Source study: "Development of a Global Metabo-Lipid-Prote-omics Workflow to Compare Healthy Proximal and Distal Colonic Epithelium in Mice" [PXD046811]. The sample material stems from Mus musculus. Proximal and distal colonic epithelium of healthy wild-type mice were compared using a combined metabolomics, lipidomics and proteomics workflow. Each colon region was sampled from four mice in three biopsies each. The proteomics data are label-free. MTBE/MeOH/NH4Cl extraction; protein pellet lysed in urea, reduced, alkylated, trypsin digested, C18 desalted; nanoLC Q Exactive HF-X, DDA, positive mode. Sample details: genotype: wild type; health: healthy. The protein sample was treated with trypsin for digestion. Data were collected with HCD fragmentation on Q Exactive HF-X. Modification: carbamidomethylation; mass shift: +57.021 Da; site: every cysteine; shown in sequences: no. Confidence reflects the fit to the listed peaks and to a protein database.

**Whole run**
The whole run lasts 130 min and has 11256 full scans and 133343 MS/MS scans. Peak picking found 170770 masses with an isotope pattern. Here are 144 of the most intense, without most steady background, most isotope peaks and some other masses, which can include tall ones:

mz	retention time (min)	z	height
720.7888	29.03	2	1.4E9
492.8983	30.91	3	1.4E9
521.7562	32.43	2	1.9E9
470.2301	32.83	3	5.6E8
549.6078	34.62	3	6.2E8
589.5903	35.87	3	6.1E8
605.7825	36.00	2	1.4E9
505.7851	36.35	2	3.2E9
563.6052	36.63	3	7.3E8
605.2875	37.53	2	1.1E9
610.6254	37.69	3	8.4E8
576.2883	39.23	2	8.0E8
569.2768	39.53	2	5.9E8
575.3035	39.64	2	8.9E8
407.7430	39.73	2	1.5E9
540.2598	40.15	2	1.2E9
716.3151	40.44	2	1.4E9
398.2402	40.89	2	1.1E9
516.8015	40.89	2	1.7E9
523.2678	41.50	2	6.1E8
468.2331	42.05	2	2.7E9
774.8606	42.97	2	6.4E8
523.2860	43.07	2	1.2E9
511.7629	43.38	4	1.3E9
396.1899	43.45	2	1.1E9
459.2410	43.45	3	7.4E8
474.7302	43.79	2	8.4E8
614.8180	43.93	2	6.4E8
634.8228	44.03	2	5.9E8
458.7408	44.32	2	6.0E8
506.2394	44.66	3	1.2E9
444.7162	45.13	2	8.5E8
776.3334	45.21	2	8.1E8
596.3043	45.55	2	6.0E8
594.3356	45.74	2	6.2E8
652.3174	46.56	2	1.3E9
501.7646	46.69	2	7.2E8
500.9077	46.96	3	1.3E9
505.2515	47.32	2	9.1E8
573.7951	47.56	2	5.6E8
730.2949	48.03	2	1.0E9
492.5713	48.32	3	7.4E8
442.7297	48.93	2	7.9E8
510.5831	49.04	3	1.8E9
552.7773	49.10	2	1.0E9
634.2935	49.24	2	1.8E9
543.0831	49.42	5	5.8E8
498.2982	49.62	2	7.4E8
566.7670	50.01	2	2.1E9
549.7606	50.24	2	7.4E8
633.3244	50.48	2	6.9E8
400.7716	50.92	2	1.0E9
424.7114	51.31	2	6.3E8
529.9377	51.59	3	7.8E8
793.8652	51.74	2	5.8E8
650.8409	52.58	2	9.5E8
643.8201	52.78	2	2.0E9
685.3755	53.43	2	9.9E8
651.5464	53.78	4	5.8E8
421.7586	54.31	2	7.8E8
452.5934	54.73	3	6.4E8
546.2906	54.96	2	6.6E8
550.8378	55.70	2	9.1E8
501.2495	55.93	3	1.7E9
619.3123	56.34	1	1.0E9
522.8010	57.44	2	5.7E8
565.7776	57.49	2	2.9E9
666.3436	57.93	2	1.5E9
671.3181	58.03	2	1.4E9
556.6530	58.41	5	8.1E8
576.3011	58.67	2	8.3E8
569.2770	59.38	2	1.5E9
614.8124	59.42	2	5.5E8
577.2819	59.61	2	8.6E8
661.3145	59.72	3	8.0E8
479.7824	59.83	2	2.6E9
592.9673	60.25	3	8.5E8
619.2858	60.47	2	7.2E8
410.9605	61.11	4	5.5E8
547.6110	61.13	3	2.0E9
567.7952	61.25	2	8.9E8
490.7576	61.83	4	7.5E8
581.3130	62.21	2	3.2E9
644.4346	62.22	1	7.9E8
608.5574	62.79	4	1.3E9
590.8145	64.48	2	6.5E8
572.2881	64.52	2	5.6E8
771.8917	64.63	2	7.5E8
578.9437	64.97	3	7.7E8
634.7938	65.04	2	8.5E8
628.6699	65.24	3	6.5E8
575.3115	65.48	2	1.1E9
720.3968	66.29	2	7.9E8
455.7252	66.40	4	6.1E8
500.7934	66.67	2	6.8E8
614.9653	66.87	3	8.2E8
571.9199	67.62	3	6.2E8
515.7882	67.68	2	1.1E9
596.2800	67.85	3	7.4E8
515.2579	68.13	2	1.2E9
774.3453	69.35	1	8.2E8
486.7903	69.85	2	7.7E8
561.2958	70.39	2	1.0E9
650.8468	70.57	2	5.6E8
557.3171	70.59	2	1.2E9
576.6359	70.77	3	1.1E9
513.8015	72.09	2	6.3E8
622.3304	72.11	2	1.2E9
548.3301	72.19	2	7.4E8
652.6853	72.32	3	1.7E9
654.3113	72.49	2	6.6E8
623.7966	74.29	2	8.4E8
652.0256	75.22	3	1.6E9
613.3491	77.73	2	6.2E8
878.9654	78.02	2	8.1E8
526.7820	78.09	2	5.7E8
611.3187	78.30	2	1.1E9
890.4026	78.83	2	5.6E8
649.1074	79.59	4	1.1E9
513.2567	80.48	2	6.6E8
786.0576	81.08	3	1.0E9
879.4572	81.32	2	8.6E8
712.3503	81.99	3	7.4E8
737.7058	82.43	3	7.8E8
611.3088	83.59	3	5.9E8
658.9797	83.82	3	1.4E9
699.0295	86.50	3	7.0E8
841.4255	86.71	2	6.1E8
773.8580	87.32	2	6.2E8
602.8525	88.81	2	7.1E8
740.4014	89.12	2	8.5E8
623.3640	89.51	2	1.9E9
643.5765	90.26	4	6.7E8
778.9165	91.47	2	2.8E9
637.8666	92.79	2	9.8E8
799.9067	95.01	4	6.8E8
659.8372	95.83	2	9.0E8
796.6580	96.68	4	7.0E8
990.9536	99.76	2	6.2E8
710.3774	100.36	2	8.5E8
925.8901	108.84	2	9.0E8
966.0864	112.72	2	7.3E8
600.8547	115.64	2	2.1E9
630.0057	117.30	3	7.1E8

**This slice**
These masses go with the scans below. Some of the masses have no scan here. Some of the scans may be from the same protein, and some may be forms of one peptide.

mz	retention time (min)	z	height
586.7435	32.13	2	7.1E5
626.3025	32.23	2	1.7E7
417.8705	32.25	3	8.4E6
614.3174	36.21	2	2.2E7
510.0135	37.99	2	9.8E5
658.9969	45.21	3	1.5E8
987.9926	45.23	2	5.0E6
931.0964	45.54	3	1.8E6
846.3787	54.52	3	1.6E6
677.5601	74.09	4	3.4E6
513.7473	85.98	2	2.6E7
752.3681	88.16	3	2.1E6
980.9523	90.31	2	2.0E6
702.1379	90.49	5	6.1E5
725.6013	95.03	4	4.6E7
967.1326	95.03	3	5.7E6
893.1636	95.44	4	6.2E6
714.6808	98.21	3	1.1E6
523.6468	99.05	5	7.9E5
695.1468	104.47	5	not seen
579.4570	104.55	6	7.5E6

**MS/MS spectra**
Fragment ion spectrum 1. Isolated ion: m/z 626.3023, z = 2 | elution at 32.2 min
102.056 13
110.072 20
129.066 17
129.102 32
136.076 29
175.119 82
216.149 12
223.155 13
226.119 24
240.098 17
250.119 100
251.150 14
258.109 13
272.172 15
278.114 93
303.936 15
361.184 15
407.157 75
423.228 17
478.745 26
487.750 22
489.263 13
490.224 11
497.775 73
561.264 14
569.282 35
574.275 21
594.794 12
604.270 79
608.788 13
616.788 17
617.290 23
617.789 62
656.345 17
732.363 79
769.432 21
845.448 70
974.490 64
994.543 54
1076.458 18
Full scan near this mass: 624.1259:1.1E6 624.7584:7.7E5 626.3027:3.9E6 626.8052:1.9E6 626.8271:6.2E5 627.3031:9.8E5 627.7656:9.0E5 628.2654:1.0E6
Fragment matches:
- 175.12: y1 +R
- 361.18: y3 +AD
- 490.22: y4 +E
- 604.27: y5 +N
- 732.36: y6 +K
- 845.45: y7 +I
- 423.23: y7^2
- 974.49: y8 +E
- 487.75: y8^2
- 569.28: y9^2 +Y
- 278.11: b2 +NY
- 407.16: b3 +E
- 478.75: y8-H2O^2
- 250.12: a2
- 617.79: p-NH3^2
- 102.06: E immonium
- 136.08: Y immonium
Possible peptides:
* NYEIKNEADR: 99%

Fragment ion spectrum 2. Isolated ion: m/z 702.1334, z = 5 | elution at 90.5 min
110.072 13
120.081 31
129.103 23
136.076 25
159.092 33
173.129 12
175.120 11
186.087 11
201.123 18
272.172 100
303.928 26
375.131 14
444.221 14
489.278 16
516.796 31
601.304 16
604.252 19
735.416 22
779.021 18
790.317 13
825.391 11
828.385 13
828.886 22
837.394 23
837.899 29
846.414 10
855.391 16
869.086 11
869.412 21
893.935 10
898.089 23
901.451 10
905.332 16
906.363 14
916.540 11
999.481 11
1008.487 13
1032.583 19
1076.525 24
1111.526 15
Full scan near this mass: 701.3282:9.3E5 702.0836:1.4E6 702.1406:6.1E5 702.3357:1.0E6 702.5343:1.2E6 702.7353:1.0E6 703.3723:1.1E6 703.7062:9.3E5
Fragment matches: none
Possible peptides: no reliable match

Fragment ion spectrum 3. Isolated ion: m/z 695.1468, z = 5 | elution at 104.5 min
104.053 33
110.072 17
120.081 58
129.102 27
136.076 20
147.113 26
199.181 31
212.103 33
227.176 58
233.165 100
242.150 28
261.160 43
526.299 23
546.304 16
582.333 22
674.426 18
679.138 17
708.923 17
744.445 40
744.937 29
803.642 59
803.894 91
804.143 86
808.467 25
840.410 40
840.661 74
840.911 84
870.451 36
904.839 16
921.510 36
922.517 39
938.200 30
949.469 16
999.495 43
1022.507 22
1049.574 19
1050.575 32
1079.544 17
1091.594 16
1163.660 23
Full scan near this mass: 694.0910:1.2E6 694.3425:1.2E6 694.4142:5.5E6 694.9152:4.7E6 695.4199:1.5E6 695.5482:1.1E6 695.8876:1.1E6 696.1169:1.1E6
Fragment matches:
- 147.11: y1 +K
- 526.30: y4 +HLE
- 870.45: y7 +CAL
- 999.50: y8 +E
- 261.16: b2 +IF
- 1022.51: b17^2
- 129.10: y1-H2O
- 233.17: a2
- 104.05: M immonium
- 110.07: H immonium
- 120.08: F immonium
Possible peptides:
* IFLQDIKKPDRDDWESGLNAMECALHLEK: 60%

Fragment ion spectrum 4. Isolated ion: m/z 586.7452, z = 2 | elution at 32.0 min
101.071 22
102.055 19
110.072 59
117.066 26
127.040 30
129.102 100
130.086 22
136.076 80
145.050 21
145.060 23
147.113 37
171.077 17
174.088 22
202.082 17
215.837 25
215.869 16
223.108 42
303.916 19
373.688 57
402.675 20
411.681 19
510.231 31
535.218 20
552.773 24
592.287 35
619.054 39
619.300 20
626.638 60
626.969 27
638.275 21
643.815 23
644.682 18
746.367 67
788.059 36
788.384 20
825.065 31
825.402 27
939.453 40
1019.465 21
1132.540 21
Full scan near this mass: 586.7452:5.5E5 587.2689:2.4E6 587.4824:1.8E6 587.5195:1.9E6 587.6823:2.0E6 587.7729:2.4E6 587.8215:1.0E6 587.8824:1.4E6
Fragment matches:
- 535.22: y5
- 638.28: b5
- 411.68: b7^2 +PS
- 202.08: y2-H2O
- 402.68: b7-H2O^2
- 102.06: E immonium
- 110.07: H immonium
Possible peptides:
* HFSEHPSMSN: 35%

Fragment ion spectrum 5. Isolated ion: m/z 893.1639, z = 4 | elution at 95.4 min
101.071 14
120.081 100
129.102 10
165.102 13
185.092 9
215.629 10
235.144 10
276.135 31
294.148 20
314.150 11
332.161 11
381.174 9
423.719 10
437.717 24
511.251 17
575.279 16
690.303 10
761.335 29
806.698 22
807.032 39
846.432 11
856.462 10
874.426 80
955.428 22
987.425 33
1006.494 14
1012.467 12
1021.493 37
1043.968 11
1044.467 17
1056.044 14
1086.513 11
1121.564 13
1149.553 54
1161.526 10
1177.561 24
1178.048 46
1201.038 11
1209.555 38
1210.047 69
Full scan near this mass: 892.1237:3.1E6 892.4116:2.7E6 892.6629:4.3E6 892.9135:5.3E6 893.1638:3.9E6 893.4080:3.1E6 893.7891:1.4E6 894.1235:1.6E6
Fragment matches: none
Possible peptides: no confident match

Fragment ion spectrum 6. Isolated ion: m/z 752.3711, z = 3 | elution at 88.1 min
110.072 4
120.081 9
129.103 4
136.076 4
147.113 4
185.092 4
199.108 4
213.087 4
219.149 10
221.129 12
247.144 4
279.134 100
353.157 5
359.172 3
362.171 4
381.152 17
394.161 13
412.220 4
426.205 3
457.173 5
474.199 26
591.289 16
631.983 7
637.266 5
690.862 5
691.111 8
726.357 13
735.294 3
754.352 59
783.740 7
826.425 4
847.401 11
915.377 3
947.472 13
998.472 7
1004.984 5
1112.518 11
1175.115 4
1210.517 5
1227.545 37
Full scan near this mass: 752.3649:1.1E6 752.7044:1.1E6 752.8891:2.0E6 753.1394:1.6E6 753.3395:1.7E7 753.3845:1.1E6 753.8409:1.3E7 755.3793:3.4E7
Fragment matches:
- 147.11: y1 +K
- 947.47: y15^2
- 631.98: y15^3
- 1004.98: y16^2 +D
- 247.14: b2 +VF
- 362.17: b3 +D
- 129.10: y1-H2O
- 219.15: a2
- 120.08: F immonium
Possible peptides:
* VFDPQSDKPSKWWTCFVK: 60%
Further peaks fit a co-eluting peptide: DAGHPLYPFNDPY/2 at m/z 753.34, with y2 279.13, b4 381.15, y3 394.16, b6 591.29, b7 754.35, b9 998.47, b10 1112.52, b11 1227.55

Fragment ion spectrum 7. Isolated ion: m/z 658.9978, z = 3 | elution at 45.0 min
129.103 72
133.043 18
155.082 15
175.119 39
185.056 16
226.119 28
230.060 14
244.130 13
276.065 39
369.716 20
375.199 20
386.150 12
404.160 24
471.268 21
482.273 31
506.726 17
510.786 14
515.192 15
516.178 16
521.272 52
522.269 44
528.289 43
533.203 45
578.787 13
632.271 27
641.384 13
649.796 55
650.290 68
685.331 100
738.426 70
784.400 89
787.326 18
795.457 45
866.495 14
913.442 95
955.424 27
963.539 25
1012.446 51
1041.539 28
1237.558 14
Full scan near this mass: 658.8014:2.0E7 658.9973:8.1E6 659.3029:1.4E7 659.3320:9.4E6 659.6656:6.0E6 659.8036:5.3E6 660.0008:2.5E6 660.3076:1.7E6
Fragment matches:
- 175.12: y1 +R
- 471.27: y5
- 528.29: y6 +G
- 738.43: y8 +PI
- 369.72: y8^2
- 963.54: y11 +PAG
- 482.27: y11^2
- 510.79: y12^2 +G
- 955.42: b10
- 1012.45: b11 +G
- 506.73: b11^2
- 1237.56: b14 +PAG
- 226.12: internal GPA
Possible peptides:
* NGDRGETGPAGPAGPIGPAGAR: 90%
Further peaks fit a co-eluting peptide: CDKEVYFAER/2 at m/z 658.80, with b2 276.07, y3 375.20, b3 404.16, y4 522.27, b4 533.20, b5 632.27, y5 685.33, y6 784.40, y7 913.44, y8 1041.54

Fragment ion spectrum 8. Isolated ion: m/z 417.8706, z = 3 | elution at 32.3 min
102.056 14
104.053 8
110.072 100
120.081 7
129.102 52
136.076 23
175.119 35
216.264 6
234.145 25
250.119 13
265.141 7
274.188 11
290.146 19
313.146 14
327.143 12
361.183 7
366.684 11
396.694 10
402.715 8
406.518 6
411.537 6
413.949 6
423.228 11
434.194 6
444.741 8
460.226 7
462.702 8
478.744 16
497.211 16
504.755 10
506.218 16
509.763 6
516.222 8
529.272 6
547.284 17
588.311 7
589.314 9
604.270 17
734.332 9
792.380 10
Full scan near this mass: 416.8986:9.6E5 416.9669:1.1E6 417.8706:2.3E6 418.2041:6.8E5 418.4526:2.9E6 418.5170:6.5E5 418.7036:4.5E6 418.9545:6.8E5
The same neutral mass as scan 1, in a different charge state and at about the same time. Recurring here: scan 1's y1, y3, y5 and y7^2.
Fragment matches:
- 175.12: y1 +R
- 290.15: y2 +D
- 361.18: y3 +A
- 604.27: y5 +NE
- 366.68: y6^2 +K
- 423.23: y7^2 +I
- 478.74: y8-H2O^2
- 250.12: a2
- 102.06: E immonium
- 136.08: Y immonium
Possible peptides:
* NYEIKNEADR: 99%

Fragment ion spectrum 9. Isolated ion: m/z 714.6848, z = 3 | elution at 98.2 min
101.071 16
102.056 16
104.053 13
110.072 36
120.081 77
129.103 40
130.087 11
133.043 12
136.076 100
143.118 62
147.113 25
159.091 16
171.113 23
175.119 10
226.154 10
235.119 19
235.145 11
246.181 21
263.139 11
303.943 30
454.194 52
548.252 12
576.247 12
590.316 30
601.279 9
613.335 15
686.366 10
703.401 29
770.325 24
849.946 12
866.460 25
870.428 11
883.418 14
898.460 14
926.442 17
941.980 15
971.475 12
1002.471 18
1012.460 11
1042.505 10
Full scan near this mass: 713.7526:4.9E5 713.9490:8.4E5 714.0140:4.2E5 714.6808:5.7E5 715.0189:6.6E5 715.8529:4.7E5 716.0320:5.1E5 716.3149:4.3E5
Fragment matches:
- 147.11: y1 +K
- 246.18: y2 +V
- 590.32: y5 +SEQ
- 703.40: y6 +L
- 866.46: y7 +Y
- 235.12: b2 +PH
- 770.33: b6
- 883.42: b7 +I
- 1012.46: b8 +E
- 129.10: y1-H2O
- 130.09: y1-NH3
- 686.37: y6-NH3
- 548.25: b9-H2O^2
- 101.07: Q immonium
- 102.06: E immonium
- 110.07: H immonium
- 120.08: F immonium
- 133.04: C(cam) immonium
- 136.08: Y immonium
Possible peptides:
* PHLCDFIETYYLSEQVK: 90%

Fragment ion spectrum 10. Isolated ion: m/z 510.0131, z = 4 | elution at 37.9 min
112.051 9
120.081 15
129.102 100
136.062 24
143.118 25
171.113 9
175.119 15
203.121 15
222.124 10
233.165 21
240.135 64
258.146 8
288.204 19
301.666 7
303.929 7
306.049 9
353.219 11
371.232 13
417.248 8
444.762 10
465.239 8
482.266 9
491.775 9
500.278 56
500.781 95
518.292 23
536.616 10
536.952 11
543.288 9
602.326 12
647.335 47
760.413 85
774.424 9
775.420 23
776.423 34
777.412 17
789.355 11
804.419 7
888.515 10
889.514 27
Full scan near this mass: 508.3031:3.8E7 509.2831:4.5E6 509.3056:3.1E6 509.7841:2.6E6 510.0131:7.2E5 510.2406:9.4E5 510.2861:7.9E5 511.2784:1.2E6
Fragment matches:
- 175.12: y1 +R
- 602.33: y5
- 301.67: y5^2
- 465.24: y8^2 +PET
- 804.42: y14^2
- 536.62: y14^3
- 171.11: b2 +AV
- 143.12: a2
- 536.95: y14^3 iso1
Possible peptides:
* AVEEPPQKEVPETPDSKR at M+1: 70%

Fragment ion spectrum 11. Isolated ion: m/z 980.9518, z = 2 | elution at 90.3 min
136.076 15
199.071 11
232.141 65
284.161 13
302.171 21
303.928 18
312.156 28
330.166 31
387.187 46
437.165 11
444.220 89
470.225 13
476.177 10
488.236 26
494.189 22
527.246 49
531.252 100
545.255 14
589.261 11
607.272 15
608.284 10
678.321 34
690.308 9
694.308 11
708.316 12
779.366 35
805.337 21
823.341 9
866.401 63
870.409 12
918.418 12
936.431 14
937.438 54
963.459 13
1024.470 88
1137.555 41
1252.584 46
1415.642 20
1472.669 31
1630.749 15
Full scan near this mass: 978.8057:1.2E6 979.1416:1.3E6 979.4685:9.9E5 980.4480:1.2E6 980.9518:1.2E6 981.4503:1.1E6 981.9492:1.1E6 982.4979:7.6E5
Fragment matches: none
Possible peptides: not identified

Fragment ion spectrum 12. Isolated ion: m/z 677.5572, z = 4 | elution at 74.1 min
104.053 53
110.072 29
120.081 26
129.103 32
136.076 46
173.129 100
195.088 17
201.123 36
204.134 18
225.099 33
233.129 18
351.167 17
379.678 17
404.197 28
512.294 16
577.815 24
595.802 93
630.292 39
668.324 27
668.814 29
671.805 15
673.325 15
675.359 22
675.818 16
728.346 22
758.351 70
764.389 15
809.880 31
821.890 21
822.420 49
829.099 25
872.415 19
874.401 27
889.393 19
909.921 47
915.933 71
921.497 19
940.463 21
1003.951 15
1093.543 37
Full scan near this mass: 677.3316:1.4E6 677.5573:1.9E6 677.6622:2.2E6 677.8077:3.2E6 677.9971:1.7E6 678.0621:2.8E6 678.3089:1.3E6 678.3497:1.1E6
Fragment matches:
- 671.81: y12^2
- 728.35: y13^2 +L
- 809.88: y14^2 +Y
- 874.40: y15^2 +E
- 909.92: y16^2 +A
- 1003.95: y18^2 +GM
- 404.20: b4
- 630.29: b6 +PE
- 351.17: b7^2 +A
- 758.35: b8 +G
- 379.68: b8^2
- 889.39: b9 +M
- 104.05: M immonium
- 110.07: H immonium
- 120.08: F immonium
- 136.08: Y immonium
Possible peptides:
* KM(+15.99)GAPEAGMAEYLFDKHTLGHGDES: 90%

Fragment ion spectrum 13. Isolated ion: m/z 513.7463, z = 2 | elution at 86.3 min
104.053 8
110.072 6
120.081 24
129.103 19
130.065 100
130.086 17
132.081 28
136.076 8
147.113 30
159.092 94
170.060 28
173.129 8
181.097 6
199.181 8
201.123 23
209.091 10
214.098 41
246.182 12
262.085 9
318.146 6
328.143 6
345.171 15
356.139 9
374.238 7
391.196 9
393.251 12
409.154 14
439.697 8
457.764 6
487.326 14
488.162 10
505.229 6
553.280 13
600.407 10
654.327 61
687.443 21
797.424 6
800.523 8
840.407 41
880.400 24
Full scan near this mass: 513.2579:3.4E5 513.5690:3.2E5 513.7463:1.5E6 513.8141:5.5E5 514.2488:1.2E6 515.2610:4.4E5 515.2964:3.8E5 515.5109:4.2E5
Fragment matches:
- 147.11: y1 +K
- 246.18: y2 +V
- 393.25: y3 +F
- 553.28: y4 +C
- 654.33: y5 +T
- 840.41: y6 +W
- 129.10: y1-H2O
- 130.09: y1-NH3
- 345.17: a2
- 505.23: p-NH3^2
- 262.09: internal TC
- 409.15: internal TCF
- 120.08: F immonium
- 159.09: W immonium
Possible peptides:
* WWTCFVK: 99%

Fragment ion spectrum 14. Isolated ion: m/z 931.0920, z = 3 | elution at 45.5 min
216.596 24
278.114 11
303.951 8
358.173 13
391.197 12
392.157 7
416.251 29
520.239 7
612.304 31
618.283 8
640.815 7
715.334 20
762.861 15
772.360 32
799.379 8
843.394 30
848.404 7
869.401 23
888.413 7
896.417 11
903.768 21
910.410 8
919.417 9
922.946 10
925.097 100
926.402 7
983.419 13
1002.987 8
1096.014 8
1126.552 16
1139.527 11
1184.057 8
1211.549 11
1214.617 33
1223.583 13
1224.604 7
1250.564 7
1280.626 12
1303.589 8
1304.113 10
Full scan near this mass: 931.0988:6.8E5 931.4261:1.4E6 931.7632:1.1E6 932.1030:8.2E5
Fragment matches:
- 618.28: y6
- 715.33: y7 +P
- 358.17: y7^2
- 772.36: y8 +G
- 843.39: y9 +A
- 1126.55: y12 +P(+15.99)GL
- 1223.58: y13 +P
- 612.30: y13^2
- 1280.63: y14 +G
- 640.82: y14^2
- 762.86: y16^2 +P(+15.99)M
- 896.42: y19^2 +PP(+15.99)G
- 1002.99: y21^2 +RG
- 1096.01: y23^2 +GE
- 1139.53: y24^2 +S
- 1211.55: y26^2 +GS
- 1303.59: y28^2 +PS
- 869.40: y28^3
- 888.41: y29^3 +G
- 926.40: b10-NH3
- 983.42: b11-NH3
- 925.10: p-H2O^3
Possible peptides:
* QGPSGSSGERGPP(+15.99)GP(+15.99)MGPP(+15.99)GLAGPP(+15.99)GESGR: 15%
* QGPSGSSGERGPP(+15.99)GPM(+15.99)GPP(+15.99)GLAGPP(+15.99)GESGR: 15%
These differ only in where the modification sits.

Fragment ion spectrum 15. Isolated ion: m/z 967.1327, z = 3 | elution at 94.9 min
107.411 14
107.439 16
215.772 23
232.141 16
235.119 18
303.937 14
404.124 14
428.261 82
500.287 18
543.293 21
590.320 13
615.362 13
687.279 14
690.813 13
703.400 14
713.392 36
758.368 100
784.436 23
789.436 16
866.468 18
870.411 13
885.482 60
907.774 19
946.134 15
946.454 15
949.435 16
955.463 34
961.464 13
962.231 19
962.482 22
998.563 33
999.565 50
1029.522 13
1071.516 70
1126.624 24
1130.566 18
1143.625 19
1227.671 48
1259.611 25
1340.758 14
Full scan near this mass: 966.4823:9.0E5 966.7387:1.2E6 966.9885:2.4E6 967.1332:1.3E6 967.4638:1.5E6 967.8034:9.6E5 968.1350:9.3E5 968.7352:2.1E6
Against scan 9, this peptide measures about 757.34 Da heavier. Shared peaks include that scan's y5, y6 and y7.
Fragment matches:
- 590.32: y5
- 703.40: y6 +L
- 866.47: y7 +Y
- 1029.52: y8 +Y
- 1130.57: y9 +T
- 1259.61: y10 +E
- 1071.52: y17^2
- 758.37: b7
- 690.81: b12^2
- 961.46: p-NH3^3
Possible peptides:
* LATDKNDPHLCDFIETYYLSEQVK: 90%
Further peaks fit a co-eluting peptide: ACGDSTLTQITAGLDPVGR/2 at m/z 966.48, with y2 232.14, b4 404.12, y4 428.26, y5 543.29, y7 713.39, y8 784.44, y9 885.48, y10 998.56, y11 1126.62, y12 1227.67, y13 1340.76

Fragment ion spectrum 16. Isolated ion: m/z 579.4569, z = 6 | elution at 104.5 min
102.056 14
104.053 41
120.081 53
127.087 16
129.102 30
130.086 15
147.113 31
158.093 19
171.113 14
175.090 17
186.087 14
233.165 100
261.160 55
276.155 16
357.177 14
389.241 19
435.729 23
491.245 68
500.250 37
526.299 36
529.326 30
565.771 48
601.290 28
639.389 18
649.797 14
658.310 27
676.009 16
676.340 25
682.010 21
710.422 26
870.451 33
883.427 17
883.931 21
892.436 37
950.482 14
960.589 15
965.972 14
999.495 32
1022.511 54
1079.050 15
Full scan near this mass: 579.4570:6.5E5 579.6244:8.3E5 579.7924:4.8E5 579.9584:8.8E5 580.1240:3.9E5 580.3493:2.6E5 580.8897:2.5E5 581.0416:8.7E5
Fragment matches:
- 147.11: y1 +K
- 276.16: y2 +E
- 389.24: y3 +L
- 526.30: y4 +H
- 639.39: y5 +L
- 710.42: y6 +A
- 870.45: y7 +C
- 435.73: y7^2
- 999.50: y8 +E
- 500.25: y8^2
- 565.77: y9^2 +M
- 601.29: y10^2 +A
- 658.31: y11^2 +N
- 261.16: b2 +IF
- 950.48: b15^2
- 1022.51: b17^2 +SG
- 682.01: b17^3
- 1079.05: b18^2 +L
- 129.10: y1-H2O
- 130.09: y1-NH3
- 491.25: y8-H2O^2
- 649.80: y11-NH3^2
- 233.17: a2
- 158.09: internal NA-CO
- 171.11: internal GL
- 186.09: internal NA
- 357.18: internal LQD
- 102.06: E immonium
- 104.05: M immonium
- 120.08: F immonium
Possible peptides:
* IFLQDIKKPDRDDWESGLNAMECALHLEK: 99%

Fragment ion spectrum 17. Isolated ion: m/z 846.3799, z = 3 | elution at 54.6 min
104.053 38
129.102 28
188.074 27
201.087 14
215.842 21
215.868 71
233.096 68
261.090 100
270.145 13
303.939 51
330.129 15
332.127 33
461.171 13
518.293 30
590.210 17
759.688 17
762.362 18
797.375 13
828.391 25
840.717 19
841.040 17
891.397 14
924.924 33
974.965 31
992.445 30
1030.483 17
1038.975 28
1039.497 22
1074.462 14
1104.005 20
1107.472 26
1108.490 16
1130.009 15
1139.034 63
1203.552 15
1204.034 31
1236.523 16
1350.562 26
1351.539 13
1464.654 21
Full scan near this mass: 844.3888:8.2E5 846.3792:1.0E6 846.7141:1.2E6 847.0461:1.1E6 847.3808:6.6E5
Fragment matches:
- 518.29: y5
- 762.36: y7 +ED
- 891.40: y8 +E
- 992.45: y9 +T
- 1107.47: y10 +D
- 1236.52: y11 +E
- 1350.56: y12 +N
- 924.92: y16^2
- 1038.98: y18^2 +EV
- 1139.03: y20^2 +AE
- 759.69: y20^3
- 1203.55: y21^2 +E
- 261.09: b2 +ME
- 332.13: b3 +A
- 461.17: b4 +E
- 590.21: b5 +E
- 1074.46: b9
- 129.10: y1-H2O
- 1030.48: y18-NH3^2
- 1130.01: y20-H2O^2
- 233.10: a2
- 840.72: p-NH3^3
- 201.09: internal EA
- 330.13: internal EAE
- 104.05: M immonium
Possible peptides:
* MEAEEVKEQINEDTEEDGGEKK: 99%

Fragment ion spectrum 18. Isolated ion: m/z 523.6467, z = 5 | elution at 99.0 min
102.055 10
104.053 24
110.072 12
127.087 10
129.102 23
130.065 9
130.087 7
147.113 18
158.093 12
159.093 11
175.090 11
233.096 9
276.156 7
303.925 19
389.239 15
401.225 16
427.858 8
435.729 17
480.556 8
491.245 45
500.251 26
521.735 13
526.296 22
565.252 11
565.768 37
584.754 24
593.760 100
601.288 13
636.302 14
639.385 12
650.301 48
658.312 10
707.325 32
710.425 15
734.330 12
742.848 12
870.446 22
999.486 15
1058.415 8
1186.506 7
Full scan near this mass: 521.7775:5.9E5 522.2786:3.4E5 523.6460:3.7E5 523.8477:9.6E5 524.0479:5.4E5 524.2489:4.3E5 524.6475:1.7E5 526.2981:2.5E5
Against scan 16, this peptide measures about 857.50 Da lighter. Recurring here: scan 16's y6, y7, y7^2, y8, y8^2, y9^2, y10^2 and y11^2. Moved by the same mass, divided by the ion's charge: scan 16's b15^2 to 521.74 (b8^2 here), b17^2 to 593.76 (b10^2 here), b18^2 to 650.30 (b11^2 here).
Fragment matches:
- 147.11: y1 +K
- 276.16: y2 +E
- 389.24: y3 +L
- 526.30: y4 +H
- 639.39: y5 +L
- 710.43: y6 +A
- 870.45: y7 +C
- 435.73: y7^2
- 999.49: y8 +E
- 500.25: y8^2
- 565.77: y9^2 +M
- 601.29: y10^2 +A
- 658.31: y11^2 +N
- 521.74: b8^2
- 565.25: b9^2 +S
- 1186.51: b10 +G
- 593.76: b10^2
- 650.30: b11^2 +L
- 707.33: b12^2 +N
- 742.85: b13^2 +A
- 129.10: y1-H2O
- 130.09: y1-NH3
- 491.25: y8-H2O^2
- 584.75: b10-H2O^2
- 734.33: b13-NH3^2
- 102.06: E immonium
- 104.05: M immonium
- 110.07: H immonium
- 159.09: W immonium
Possible peptides:
* KPDRDDWESGLNAMECALHLEK: 99%

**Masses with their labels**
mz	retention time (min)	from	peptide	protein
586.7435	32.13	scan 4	HFSEHPSMSN (only a guess)	Htatsf1, if the peptide is right
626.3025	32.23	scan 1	NYEIKNEADR	Arpc3
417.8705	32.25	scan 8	NYEIKNEADR	Arpc3
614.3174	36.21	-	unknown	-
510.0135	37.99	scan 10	AVEEPPQKEVPETPDSKR at M+1 (uncertain)	Htatsf1, if the peptide is right
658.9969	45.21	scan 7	NGDRGETGPAGPAGPIGPAGAR	Col1a1
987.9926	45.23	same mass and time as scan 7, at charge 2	NGDRGETGPAGPAGPIGPAGAR	Col1a1
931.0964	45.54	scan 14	QGPSGSSGERGPP(+15.99)GP(+15.99)MGPP(+15.99)GLAGPP(+15.99)GESGR (only a guess)	Col1a1, if the peptide is right
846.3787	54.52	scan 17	MEAEEVKEQINEDTEEDGGEKK	Hmgn5
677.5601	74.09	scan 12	KM(+15.99)GAPEAGMAEYLFDKHTLGHGDES	Fth1
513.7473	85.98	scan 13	WWTCFVK	Arpc3
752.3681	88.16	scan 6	VFDPQSDKPSKWWTCFVK (uncertain)	Arpc3, if the peptide is right
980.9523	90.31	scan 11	unknown	-
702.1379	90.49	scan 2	unknown	-
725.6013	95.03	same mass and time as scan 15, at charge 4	LATDKNDPHLCDFIETYYLSEQVK	Fth1
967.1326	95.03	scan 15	LATDKNDPHLCDFIETYYLSEQVK	Fth1
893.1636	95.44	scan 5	unknown	-
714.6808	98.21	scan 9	PHLCDFIETYYLSEQVK	Fth1
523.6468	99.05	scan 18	KPDRDDWESGLNAMECALHLEK	Fth1
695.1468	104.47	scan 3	IFLQDIKKPDRDDWESGLNAMECALHLEK (uncertain)	Fth1, if the peptide is right
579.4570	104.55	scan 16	IFLQDIKKPDRDDWESGLNAMECALHLEK	Fth1

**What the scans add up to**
- Scans 1, 8 and 13: 2 peptides of Actin-related protein 2/3 complex subunit 3 (Arpc3, Q9JM76). These scans cover residues 57-66 and 159-165 of its 178 residues. Scan 6 may belong here too.
- Scans 9, 12, 15, 16 and 18: 5 peptides of Ferritin heavy chain (Fth1, P09528). These scans cover residues 81-109, 121-144 and 158-182 of its 182 residues. Scan 3 may belong here too.